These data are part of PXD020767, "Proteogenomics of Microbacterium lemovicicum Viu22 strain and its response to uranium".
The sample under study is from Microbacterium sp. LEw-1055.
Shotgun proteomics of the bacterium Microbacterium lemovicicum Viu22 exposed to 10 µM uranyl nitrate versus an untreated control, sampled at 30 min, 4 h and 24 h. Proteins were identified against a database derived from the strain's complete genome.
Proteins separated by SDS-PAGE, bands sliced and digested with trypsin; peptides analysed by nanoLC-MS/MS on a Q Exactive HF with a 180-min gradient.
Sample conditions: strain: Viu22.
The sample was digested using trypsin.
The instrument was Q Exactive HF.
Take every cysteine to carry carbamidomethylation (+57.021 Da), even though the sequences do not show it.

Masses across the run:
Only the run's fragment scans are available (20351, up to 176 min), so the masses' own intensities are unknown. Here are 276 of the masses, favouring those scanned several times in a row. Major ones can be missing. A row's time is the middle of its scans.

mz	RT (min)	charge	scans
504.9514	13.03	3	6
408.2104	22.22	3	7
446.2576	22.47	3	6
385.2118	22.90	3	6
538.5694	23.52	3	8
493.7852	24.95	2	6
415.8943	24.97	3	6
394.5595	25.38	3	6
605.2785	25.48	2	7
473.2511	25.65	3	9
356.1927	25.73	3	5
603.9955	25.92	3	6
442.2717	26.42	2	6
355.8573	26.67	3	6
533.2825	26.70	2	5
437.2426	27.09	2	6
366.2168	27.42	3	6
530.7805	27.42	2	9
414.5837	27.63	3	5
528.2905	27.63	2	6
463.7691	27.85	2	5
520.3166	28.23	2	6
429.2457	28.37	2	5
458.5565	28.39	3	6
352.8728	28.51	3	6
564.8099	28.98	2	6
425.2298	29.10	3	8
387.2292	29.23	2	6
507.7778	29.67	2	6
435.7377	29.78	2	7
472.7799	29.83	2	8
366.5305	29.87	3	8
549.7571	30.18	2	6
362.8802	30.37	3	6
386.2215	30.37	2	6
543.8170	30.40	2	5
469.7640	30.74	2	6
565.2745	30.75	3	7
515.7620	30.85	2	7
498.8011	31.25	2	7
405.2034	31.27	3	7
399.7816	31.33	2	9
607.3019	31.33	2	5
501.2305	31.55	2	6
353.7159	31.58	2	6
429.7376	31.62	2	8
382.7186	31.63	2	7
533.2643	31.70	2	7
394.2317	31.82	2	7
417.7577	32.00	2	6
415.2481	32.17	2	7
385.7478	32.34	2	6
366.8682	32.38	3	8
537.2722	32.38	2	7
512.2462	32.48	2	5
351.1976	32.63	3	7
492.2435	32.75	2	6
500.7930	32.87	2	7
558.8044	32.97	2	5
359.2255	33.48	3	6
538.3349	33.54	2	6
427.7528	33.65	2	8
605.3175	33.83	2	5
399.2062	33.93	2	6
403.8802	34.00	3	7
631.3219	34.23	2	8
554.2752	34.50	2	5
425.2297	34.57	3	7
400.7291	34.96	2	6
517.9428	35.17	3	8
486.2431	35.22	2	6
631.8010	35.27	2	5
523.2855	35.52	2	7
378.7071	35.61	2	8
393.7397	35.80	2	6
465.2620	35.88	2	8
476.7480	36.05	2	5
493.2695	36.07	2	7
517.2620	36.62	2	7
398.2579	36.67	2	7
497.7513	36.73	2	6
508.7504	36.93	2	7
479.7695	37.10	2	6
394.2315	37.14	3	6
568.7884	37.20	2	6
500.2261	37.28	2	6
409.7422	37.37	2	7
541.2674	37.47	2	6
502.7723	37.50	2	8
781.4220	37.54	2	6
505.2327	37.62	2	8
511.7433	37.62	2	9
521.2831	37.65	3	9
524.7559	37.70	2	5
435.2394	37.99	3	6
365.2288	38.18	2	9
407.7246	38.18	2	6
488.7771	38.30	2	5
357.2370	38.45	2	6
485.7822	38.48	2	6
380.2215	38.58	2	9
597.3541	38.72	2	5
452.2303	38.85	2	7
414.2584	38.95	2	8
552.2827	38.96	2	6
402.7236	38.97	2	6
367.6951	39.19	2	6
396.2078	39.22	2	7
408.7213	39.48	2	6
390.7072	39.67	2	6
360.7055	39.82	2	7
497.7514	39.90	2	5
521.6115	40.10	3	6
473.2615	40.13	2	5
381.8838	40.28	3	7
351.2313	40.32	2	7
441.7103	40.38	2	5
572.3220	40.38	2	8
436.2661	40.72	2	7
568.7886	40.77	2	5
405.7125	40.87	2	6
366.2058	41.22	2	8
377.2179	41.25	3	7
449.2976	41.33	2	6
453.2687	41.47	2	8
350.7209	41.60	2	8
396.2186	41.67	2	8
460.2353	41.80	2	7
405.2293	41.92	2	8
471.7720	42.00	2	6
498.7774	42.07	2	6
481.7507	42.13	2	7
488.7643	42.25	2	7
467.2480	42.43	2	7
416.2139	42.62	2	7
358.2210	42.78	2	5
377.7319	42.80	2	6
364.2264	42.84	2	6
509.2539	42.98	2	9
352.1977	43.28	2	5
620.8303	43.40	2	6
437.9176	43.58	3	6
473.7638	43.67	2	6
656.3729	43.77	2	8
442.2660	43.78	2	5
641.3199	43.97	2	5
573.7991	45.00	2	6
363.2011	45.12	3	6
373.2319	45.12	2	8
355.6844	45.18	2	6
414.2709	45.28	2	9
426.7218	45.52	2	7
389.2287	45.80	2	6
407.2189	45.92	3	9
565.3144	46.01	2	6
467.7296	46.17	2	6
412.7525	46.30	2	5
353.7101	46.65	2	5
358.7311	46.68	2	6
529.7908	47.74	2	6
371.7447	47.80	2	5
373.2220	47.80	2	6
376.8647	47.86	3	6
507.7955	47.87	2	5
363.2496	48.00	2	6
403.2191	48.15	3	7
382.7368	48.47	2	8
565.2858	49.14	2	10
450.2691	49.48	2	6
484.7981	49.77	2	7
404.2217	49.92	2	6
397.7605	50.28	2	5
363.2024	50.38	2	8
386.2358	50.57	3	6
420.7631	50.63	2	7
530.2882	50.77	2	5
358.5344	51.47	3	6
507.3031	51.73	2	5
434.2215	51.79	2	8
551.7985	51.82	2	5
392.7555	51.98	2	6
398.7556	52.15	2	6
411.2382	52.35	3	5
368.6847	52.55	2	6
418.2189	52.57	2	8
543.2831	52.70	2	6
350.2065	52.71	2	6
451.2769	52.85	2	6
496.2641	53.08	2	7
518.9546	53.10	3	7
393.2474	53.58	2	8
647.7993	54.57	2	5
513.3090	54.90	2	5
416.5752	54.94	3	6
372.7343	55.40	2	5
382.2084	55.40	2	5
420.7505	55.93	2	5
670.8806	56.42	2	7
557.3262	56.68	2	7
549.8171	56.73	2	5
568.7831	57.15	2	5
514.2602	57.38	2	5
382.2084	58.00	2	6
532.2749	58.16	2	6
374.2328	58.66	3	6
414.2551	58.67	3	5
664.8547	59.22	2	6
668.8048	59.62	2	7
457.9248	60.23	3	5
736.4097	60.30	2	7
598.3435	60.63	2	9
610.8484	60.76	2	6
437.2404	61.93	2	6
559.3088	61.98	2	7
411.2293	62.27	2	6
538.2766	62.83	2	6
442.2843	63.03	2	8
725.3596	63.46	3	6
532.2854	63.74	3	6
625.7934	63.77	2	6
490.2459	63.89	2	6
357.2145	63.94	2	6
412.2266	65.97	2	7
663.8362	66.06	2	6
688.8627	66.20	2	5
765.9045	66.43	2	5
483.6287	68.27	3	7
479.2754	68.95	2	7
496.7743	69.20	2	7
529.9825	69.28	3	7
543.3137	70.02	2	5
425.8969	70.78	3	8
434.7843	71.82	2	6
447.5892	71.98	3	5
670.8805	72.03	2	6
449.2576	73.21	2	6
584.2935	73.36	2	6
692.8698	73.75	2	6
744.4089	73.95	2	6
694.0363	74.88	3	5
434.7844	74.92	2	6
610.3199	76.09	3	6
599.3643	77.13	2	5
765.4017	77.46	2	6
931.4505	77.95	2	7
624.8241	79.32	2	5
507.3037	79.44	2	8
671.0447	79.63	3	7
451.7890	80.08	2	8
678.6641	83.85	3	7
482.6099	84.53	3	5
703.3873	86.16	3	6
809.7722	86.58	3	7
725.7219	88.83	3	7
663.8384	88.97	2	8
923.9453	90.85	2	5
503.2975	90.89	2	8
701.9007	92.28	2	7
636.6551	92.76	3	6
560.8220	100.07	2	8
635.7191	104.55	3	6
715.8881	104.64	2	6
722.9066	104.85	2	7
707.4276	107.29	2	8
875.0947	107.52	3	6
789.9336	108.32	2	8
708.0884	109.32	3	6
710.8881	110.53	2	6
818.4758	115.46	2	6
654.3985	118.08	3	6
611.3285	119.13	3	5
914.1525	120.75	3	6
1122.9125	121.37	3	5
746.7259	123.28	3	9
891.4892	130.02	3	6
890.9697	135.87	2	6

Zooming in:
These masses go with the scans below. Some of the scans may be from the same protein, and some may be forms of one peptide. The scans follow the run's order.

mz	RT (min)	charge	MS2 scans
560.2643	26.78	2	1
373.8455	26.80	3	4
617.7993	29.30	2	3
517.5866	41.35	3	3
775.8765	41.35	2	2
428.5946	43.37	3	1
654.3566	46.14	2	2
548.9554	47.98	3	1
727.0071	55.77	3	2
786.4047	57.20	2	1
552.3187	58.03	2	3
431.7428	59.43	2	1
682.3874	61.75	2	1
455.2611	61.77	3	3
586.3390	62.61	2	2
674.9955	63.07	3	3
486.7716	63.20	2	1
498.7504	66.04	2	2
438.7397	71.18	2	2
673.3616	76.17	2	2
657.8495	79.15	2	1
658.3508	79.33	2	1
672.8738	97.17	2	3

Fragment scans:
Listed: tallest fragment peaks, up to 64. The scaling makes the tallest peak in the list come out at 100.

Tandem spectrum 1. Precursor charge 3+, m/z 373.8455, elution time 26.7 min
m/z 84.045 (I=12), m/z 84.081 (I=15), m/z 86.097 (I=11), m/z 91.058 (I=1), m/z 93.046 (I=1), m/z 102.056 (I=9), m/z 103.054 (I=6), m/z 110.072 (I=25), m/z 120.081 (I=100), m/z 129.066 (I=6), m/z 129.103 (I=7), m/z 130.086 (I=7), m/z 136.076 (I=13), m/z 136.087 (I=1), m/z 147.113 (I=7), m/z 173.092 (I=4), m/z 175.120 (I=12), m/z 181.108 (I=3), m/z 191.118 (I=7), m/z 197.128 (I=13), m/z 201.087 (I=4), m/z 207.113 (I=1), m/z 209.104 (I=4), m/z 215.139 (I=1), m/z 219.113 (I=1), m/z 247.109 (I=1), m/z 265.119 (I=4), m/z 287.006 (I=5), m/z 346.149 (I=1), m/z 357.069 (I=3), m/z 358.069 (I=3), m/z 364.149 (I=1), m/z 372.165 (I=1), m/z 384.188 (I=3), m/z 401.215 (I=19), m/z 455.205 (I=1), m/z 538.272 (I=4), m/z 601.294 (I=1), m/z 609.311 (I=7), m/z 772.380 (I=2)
Rank 1: FAEYAHPER
Confidence: 0.99
Matched peaks: {"immonium F": 120.081, "immonium H": 110.072, "y3": 401.215, "immonium Y": 136.076, "y1": 175.120, "immonium E-H2O": 84.045, "immonium E": 102.056, "y5": 609.311, "a2": 191.118, "internal AE": 201.087, "y4": 538.272, "internal AE-CO": 173.092, "internal AH": 209.104, "y3-NH3": 384.188, "internal AH-CO": 181.108, "y6": 772.380, "internal YAH": 372.165, "b2": 219.113, "internal AEY": 364.149}

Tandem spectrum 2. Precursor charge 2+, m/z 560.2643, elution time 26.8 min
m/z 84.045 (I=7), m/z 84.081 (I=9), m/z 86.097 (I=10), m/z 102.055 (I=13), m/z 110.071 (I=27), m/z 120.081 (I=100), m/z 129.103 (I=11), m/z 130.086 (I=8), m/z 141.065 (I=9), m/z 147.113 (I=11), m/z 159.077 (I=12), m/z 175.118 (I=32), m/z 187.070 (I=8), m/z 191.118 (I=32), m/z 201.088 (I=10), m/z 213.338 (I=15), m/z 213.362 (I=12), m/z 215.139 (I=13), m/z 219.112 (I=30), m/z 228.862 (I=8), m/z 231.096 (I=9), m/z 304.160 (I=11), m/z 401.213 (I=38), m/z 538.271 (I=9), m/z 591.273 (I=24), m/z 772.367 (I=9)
Same neutral mass as scan 1, at another charge and at about the same time. The peaks in common include that scan's b2, y1, y3, y4 and y6.
Rank 1: FAEYAHPER
Confidence: 0.99
Matched peaks: {"immonium F": 120.081, "y3": 401.213, "y1": 175.118, "a2": 191.118, "b2": 219.112, "immonium H": 110.071, "immonium E": 102.055, "y2": 304.160, "internal AE": 201.088, "y6": 772.367, "y4": 538.271, "immonium E-H2O": 84.045}

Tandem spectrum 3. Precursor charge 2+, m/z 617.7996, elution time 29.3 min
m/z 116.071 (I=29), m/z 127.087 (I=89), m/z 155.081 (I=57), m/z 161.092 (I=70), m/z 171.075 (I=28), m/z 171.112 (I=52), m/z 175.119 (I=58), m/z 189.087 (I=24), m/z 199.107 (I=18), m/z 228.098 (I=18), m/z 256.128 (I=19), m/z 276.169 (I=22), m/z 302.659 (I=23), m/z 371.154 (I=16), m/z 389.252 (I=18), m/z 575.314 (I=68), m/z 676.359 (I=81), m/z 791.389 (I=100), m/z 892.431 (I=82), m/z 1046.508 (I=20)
Rank 1: TSGPTDTGEITR
Confidence: 0.99
Protein: Peptide methionine sulfoxide reductase MsrA (msrA, A0A147F142, Microbacterium testaceum)
Matched peaks: {"y7": 791.389, "internal GP-CO": 127.087, "y8": 892.431, "y6": 676.359, "a2": 161.092, "y5": 575.314, "y1": 175.119, "internal GP": 155.081, "internal PT-CO": 171.112, "b2-H2O": 171.075, "b2": 189.087, "y2": 276.169, "y10": 1046.508, "internal GPT": 256.128, "y3": 389.252, "internal PT": 199.107, "b3-H2O": 228.098, "internal GPTD": 371.154}

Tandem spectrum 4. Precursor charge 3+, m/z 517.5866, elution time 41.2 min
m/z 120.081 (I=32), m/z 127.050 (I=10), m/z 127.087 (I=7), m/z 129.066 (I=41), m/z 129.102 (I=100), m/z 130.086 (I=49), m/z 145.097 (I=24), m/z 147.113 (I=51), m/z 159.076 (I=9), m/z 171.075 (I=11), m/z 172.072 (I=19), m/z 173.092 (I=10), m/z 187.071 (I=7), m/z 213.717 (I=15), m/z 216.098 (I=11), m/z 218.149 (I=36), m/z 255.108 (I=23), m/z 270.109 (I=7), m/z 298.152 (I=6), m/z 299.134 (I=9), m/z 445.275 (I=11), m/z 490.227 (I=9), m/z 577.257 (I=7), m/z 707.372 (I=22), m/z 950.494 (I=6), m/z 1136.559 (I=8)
Rank 1: AGNTADADKFDNLAK
Confidence: 0.99
Matched peaks: {"y1-H2O": 129.102, "y1": 147.113, "y1-NH3": 130.086, "b2": 129.066, "y2": 218.149, "immonium F": 120.081, "internal TA-CO": 145.097, "y6": 707.372, "internal GN": 172.072, "internal NT": 216.098, "y4": 445.275, "internal TA": 173.092, "internal AD-CO": 159.076, "internal FDNL": 490.227, "y10": 1136.559, "internal AD": 187.071, "y8": 950.494}

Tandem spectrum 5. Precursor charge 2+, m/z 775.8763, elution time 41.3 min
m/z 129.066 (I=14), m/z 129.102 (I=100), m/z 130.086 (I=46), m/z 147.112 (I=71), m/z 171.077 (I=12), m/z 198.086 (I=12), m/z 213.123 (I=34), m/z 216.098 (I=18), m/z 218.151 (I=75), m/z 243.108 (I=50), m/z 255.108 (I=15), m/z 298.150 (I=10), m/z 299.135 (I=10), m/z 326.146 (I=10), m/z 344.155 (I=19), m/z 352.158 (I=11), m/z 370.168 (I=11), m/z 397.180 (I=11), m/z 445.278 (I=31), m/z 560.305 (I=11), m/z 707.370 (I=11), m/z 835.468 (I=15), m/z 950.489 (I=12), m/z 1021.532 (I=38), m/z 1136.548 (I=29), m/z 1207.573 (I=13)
Same neutral mass as scan 4, in a different charge state and at about the same time. Recurring here: scan 4's b2, y1, y2, y4, y6, y8 and y10.
Rank 1: AGNTADADKFDNLAK
Confidence: 0.99
Matched peaks: {"y1-H2O": 129.102, "y2": 218.151, "y1": 147.112, "b3": 243.108, "y1-NH3": 130.086, "y9": 1021.532, "y4": 445.278, "y10": 1136.548, "b4": 344.155, "internal NT": 216.098, "y7": 835.468, "b2": 129.066, "y11": 1207.573, "internal NT-H2O": 198.086, "y8": 950.489, "y6": 707.370, "b5-H2O": 397.180, "y5": 560.305, "b4-H2O": 326.146}

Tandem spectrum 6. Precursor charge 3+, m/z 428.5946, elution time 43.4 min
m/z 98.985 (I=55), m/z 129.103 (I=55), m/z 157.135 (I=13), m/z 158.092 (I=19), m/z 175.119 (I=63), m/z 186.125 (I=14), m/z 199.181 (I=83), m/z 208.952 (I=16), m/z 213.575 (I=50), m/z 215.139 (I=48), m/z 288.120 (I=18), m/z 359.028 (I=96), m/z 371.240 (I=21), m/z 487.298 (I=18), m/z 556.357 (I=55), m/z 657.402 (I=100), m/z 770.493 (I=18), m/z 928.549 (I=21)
Rank 1: ILESALTGKPVR
Confidence: 0.50
Other candidates: ILESAITGKPVR - 0.50
Protein: DUF3039 domain-containing protein (NS220_15740, A0A147ETE1, Microbacterium testaceum)
Matched peaks (first sequence): {"y6": 657.402, "a2": 199.181, "y1": 175.119, "y5": 556.357, "internal LT": 215.139, "y9": 928.549, "y3": 371.240, "y1-NH3": 158.092, "internal ESA": 288.120, "y7": 770.493, "y3^2": 186.125}

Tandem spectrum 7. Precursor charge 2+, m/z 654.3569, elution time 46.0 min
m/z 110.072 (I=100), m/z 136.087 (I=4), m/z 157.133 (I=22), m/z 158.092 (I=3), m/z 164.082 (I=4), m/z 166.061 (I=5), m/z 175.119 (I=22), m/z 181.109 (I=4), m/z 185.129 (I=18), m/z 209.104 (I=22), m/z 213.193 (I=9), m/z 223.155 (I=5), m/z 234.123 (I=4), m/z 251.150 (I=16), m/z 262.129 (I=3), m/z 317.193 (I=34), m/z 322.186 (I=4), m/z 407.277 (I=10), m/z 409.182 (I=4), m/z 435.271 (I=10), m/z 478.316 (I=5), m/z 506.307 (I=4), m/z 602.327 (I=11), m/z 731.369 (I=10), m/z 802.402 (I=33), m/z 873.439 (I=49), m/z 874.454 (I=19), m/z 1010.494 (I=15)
Rank 1: ALLHAAEVADAAR
Confidence: 0.99
Protein: Dihydrolipoyl dehydrogenase (NS220_14695, A0A147EU41, Microbacterium testaceum)
Matched peaks: {"immonium H": 110.072, "y9": 873.439, "y3": 317.193, "y8": 802.402, "y1": 175.119, "internal HA": 209.104, "a2": 157.133, "b2": 185.129, "internal LH": 251.150, "y10": 1010.494, "y6": 602.327, "a4": 407.277, "y7": 731.369, "b4": 435.271, "a5": 478.316, "internal LH-CO": 223.155, "b5": 506.307, "internal HA-CO": 181.109, "internal HAAE": 409.182, "internal LHA": 322.186, "y1-NH3": 158.092}

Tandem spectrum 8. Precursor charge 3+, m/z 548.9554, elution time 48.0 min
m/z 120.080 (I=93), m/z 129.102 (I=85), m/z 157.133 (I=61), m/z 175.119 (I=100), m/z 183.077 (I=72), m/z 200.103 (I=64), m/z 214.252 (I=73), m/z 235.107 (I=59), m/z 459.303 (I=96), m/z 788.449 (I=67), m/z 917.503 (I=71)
Rank 1: AQQGETLETLDGKVR
Confidence: 0.90
Matched peaks: {"y1": 175.119, "y4": 459.303, "b2-NH3": 183.077, "y8": 917.503, "b2": 200.103}

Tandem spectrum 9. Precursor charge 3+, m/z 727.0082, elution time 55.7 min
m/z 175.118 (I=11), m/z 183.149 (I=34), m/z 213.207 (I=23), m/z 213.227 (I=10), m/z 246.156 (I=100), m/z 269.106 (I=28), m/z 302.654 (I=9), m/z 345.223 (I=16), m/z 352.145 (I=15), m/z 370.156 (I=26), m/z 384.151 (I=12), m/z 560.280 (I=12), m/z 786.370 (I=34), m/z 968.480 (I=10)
Rank 1: MHTIPGNDSPLETPEGAADAR
Confidence: 0.90
Matched peaks: {"y2": 246.156, "y8": 786.370, "b2": 269.106, "b3": 370.156, "b3-H2O": 352.145, "internal PGND": 384.151, "y6": 560.280, "y1": 175.118}

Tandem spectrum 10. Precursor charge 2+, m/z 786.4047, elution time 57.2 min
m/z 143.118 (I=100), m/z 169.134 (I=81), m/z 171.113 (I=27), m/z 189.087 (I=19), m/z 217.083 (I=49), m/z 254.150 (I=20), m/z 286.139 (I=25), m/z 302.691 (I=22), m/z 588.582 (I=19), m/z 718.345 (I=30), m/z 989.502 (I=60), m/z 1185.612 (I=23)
Rank 1: GIDTPVGTLSGGNQQK
Confidence: 0.90
Matched peaks: {"a2": 143.118, "y10": 989.502, "internal DT": 217.083, "y7": 718.345, "b2": 171.113, "b3": 286.139, "y12": 1185.612, "internal PVG": 254.150, "internal DT-CO": 189.087}

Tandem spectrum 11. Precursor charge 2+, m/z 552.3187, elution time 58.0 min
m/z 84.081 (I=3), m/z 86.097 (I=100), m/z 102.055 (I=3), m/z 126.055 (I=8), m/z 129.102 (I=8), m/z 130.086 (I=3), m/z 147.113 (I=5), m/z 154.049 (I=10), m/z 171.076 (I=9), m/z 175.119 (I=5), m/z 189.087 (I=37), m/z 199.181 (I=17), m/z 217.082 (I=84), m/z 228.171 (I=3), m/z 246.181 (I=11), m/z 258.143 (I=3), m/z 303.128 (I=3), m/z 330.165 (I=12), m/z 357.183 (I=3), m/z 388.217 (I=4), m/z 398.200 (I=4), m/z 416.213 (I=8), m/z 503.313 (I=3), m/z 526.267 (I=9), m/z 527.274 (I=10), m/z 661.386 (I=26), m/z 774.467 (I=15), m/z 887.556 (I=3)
Rank 1: SEIIGTSGIVK
Confidence: 0.99
Protein: Dihydrolipoyl dehydrogenase (NS220_14695, A0A147EU41, Microbacterium testaceum)
Matched peaks: {"immonium L/I": 86.097, "b2": 217.082, "a2": 189.087, "y7": 661.386, "y8": 774.467, "b3": 330.165, "y2": 246.181, "y1-H2O": 129.102, "y1": 147.113, "y9": 887.556, "internal GTSG": 303.128, "y1-NH3": 130.086, "internal SGI": 258.143, "immonium E": 102.055, "immonium K-NH3": 84.081, "y5": 503.313, "y2-H2O": 228.171}

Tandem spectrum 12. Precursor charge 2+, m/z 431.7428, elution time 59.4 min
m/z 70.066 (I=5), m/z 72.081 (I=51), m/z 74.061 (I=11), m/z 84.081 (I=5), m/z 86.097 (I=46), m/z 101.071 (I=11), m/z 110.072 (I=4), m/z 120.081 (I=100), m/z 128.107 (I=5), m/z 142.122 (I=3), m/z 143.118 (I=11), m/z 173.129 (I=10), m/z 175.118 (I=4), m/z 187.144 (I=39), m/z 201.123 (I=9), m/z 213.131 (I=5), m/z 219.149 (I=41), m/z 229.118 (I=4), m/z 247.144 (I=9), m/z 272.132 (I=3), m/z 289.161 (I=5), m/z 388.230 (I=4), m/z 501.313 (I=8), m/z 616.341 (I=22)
Rank 1: FVDLVGGR
Confidence: 0.98
Protein: ABC transporter ATP-binding protein (RSA3_02885, A0A147FBA6, Microbacterium testaceum)
Matched peaks: {"immonium F": 120.081, "immonium V": 72.081, "immonium L/I": 86.097, "a2": 219.149, "y6": 616.341, "b2": 247.144, "internal DL-CO": 201.123, "y5": 501.313, "y3": 289.161, "internal DL": 229.118, "y4": 388.230, "y1": 175.118, "y3-NH3": 272.132}

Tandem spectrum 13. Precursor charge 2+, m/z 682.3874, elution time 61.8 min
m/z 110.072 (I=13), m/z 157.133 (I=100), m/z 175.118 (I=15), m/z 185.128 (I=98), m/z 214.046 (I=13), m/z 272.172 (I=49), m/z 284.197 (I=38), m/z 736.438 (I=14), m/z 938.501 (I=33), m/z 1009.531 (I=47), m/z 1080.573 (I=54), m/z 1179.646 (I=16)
Rank 1: AIVAASDTLHIPR
Confidence: 0.99
Matched peaks: {"a2": 157.133, "b2": 185.128, "y10": 1080.573, "y2": 272.172, "y9": 1009.531, "b3": 284.197, "y8": 938.501, "y11": 1179.646, "y1": 175.118, "y6": 736.438, "immonium H": 110.072}

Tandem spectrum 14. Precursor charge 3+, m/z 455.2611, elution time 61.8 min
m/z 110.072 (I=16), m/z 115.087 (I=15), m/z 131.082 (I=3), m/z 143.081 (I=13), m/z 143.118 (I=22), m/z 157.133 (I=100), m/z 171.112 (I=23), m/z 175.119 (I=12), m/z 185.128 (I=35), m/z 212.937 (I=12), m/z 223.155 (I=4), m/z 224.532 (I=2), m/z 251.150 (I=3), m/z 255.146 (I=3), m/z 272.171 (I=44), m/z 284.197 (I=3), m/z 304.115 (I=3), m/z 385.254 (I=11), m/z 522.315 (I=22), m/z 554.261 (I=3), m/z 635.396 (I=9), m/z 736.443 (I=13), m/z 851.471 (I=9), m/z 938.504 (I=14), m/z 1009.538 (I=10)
Same neutral mass as scan 13, in a different charge state and at about the same time. The peaks in common include that scan's b2, b3, y1, y2, y6, y8 and y9.
Rank 1: AIVAASDTLHIPR
Confidence: 0.99
Matched peaks: {"a2": 157.133, "y2": 272.171, "b2": 185.128, "internal VA": 171.112, "internal VA-CO": 143.118, "y4": 522.315, "immonium H": 110.072, "internal AA-CO": 115.087, "y8": 938.504, "y6": 736.443, "internal AA": 143.081, "y1": 175.119, "y3": 385.254, "y9": 1009.538, "y7": 851.471, "y5": 635.396, "internal LH-CO": 223.155, "internal LH": 251.150, "b3": 284.197, "y2-NH3": 255.146, "internal SDT": 304.115}

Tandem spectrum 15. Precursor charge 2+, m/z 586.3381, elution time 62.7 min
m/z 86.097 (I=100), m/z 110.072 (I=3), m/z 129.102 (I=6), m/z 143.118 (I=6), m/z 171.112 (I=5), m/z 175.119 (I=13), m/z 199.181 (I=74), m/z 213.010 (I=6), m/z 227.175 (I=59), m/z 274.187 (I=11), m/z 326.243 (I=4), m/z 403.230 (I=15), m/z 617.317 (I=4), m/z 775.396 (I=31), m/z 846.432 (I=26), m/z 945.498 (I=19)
Rank 1: LLVAGTVDEVR
Confidence: 0.99
Matched peaks: {"immonium L/I": 86.097, "a2": 199.181, "b2": 227.175, "y7": 775.396, "y8": 846.432, "y9": 945.498, "y3": 403.230, "y1": 175.119, "y2": 274.187, "internal VA-CO": 143.118, "internal VA": 171.112, "b3": 326.243}

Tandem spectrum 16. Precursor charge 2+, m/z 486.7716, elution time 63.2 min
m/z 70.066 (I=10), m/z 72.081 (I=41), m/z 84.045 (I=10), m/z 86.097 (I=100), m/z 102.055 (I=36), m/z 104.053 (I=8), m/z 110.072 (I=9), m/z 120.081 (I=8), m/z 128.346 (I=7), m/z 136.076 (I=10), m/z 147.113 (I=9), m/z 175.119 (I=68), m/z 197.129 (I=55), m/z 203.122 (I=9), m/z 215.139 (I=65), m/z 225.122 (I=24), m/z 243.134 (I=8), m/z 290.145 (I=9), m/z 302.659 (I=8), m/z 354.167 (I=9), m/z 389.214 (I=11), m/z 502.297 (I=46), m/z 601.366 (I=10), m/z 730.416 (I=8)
Rank 1: ELEVLVDR
Confidence: 0.99
Matched peaks: {"immonium L/I": 86.097, "y1": 175.119, "a2": 215.139, "y4": 502.297, "immonium V": 72.081, "a1": 102.055, "b2-H2O": 225.122, "y3": 389.214, "immonium E-H2O": 84.045, "y5": 601.366, "y2": 290.145, "b3-H2O": 354.167, "y6": 730.416, "b2": 243.134}

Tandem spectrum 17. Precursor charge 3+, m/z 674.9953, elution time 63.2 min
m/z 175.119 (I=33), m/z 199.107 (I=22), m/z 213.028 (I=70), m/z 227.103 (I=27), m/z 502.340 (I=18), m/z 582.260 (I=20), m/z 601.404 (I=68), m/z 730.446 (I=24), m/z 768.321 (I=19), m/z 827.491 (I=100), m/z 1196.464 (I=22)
Rank 1: SSNHGVEGPTDDPEVLTLR
Confidence: 0.90
Matched peaks: {"y7": 827.491, "y5": 601.404, "y1": 175.119, "internal PE": 227.103, "y6": 730.446, "internal PT": 199.107, "b12": 1196.464, "b6": 582.260, "b8": 768.321, "y4": 502.340}

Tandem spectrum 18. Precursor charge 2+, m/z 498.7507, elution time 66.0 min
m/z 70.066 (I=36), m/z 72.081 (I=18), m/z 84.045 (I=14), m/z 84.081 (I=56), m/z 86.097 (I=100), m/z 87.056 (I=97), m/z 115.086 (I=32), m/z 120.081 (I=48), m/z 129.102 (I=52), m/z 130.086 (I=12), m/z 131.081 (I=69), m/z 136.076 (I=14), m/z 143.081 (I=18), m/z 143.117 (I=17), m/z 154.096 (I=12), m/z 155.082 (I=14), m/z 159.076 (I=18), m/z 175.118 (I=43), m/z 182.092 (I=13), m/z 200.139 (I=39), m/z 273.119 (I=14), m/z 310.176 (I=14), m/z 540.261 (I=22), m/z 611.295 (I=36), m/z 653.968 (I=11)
Rank 1: SANIASFMR
Confidence: 0.99
Matched peaks: {"immonium L/I": 86.097, "immonium N": 87.056, "a2": 131.081, "immonium F": 120.081, "y1": 175.118, "y5": 611.295, "y4": 540.261, "b2": 159.076, "b3": 273.119}

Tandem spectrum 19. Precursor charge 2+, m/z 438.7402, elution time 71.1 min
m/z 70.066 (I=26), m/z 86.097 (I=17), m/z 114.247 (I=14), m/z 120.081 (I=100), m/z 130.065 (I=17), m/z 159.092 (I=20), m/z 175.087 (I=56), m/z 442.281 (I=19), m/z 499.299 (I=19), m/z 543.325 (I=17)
Rank 1: FWTPGIR
Confidence: 0.90
Matched peaks: {"immonium F": 120.081, "immonium P": 70.066, "immonium W": 159.092, "y4": 442.281, "immonium L/I": 86.097, "y5": 543.325}

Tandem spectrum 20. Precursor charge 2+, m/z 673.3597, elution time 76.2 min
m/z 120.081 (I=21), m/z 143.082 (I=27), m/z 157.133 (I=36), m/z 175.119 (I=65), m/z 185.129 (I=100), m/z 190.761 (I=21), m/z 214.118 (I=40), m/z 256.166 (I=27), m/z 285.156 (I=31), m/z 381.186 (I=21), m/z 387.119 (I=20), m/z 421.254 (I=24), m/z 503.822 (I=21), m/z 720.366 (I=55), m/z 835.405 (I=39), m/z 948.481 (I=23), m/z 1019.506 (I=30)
Rank 1: IAAAAIDSPDVFR
Confidence: 0.99
Matched peaks: {"b2": 185.129, "y1": 175.119, "y6": 720.366, "internal AAA": 214.118, "y7": 835.405, "a2": 157.133, "internal AAAA": 285.156, "y9": 1019.506, "b3": 256.166, "internal AA": 143.082, "y3": 421.254, "y8": 948.481, "immonium F": 120.081}

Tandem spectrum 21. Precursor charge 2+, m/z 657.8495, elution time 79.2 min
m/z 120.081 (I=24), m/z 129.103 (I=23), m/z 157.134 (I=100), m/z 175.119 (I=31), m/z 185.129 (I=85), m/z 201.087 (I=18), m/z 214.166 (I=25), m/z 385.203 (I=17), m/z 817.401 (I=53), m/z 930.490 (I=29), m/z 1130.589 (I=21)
Rank 1: AIAEIEAEIEAR
Confidence: 0.90
Matched peaks: {"a2": 157.134, "b2": 185.129, "y7": 817.401, "y1": 175.119, "y8": 930.490, "y10": 1130.589, "internal AE": 201.087, "b4": 385.203}

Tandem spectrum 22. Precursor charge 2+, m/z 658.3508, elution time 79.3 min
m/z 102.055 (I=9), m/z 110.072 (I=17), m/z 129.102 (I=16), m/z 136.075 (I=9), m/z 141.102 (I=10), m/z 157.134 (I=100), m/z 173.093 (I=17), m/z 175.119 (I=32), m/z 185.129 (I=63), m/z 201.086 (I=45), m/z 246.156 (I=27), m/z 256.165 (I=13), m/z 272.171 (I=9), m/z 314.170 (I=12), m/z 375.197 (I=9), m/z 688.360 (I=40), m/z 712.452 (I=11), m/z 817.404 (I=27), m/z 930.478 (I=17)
Rank 1: AIAEIEAEIEAR via the M+1 peak
Confidence: 0.99
Matched peaks: {"a2": 157.134, "b2": 185.129, "internal AE": 201.086, "y6": 688.360, "y1": 175.119, "y2": 246.156, "y7": 817.404, "internal AE-CO": 173.093, "b3": 256.165, "internal IAE": 314.170, "y3": 375.197, "immonium E": 102.055}

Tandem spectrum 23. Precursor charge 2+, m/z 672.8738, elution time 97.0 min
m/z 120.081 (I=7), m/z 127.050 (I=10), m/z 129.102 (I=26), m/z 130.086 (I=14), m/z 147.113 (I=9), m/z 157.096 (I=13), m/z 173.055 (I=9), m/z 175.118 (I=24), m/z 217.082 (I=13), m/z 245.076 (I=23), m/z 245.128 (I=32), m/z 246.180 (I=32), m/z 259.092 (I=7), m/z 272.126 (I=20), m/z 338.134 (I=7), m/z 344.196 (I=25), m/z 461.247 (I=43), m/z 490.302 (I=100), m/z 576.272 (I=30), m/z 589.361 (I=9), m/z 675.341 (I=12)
Rank 1: VGDEEILVPFVK
Confidence: 0.99
Matched peaks: {"y4": 490.302, "internal PF": 245.128, "y2": 246.180, "a2": 129.102, "internal VPF": 344.196, "internal DE": 245.076, "b3": 272.126, "y1-NH3": 130.086, "b2": 157.096, "internal DE-CO": 217.082, "y1": 147.113, "internal GD": 173.055, "y5": 589.361, "internal EE": 259.092, "immonium F": 120.081}

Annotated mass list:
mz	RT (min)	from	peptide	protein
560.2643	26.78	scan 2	FAEYAHPER	-
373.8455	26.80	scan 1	FAEYAHPER	-
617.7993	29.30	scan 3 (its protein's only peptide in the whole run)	TSGPTDTGEITR	msrA (rests on one peptide)
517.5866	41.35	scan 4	AGNTADADKFDNLAK	-
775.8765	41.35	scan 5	AGNTADADKFDNLAK	-
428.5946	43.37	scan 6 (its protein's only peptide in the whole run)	ILESALTGKPVR (I or L uncertain)	DUF3039 domain-containing protein (A0A147ETE1) (rests on one peptide)
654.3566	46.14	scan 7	ALLHAAEVADAAR	Dihydrolipoyl dehydrogenase (A0A147EU41)
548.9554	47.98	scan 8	AQQGETLETLDGKVR	-
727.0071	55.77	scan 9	MHTIPGNDSPLETPEGAADAR	-
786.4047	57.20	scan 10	GIDTPVGTLSGGNQQK	-
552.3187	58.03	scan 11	SEIIGTSGIVK	Dihydrolipoyl dehydrogenase (A0A147EU41)
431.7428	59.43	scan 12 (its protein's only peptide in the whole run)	FVDLVGGR	ABC transporter ATP-binding protein (A0A147FBA6) (rests on one peptide)
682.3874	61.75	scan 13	AIVAASDTLHIPR	-
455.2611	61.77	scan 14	AIVAASDTLHIPR	-
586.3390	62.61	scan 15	LLVAGTVDEVR	-
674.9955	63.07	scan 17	SSNHGVEGPTDDPEVLTLR	-
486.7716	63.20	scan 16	ELEVLVDR	-
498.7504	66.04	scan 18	SANIASFMR	-
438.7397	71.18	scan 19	FWTPGIR	-
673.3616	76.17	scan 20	IAAAAIDSPDVFR	-
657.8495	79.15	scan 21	AIAEIEAEIEAR	-
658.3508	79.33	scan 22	AIAEIEAEIEAR via the M+1 peak	-
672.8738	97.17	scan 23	VGDEEILVPFVK	-

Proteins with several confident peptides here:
- Scans 7 and 11: 2 peptides of Dihydrolipoyl dehydrogenase (NS220_14695, A0A147EU41, Microbacterium testaceum). These scans cover residues 53-65 and 379-389 of its 457 residues.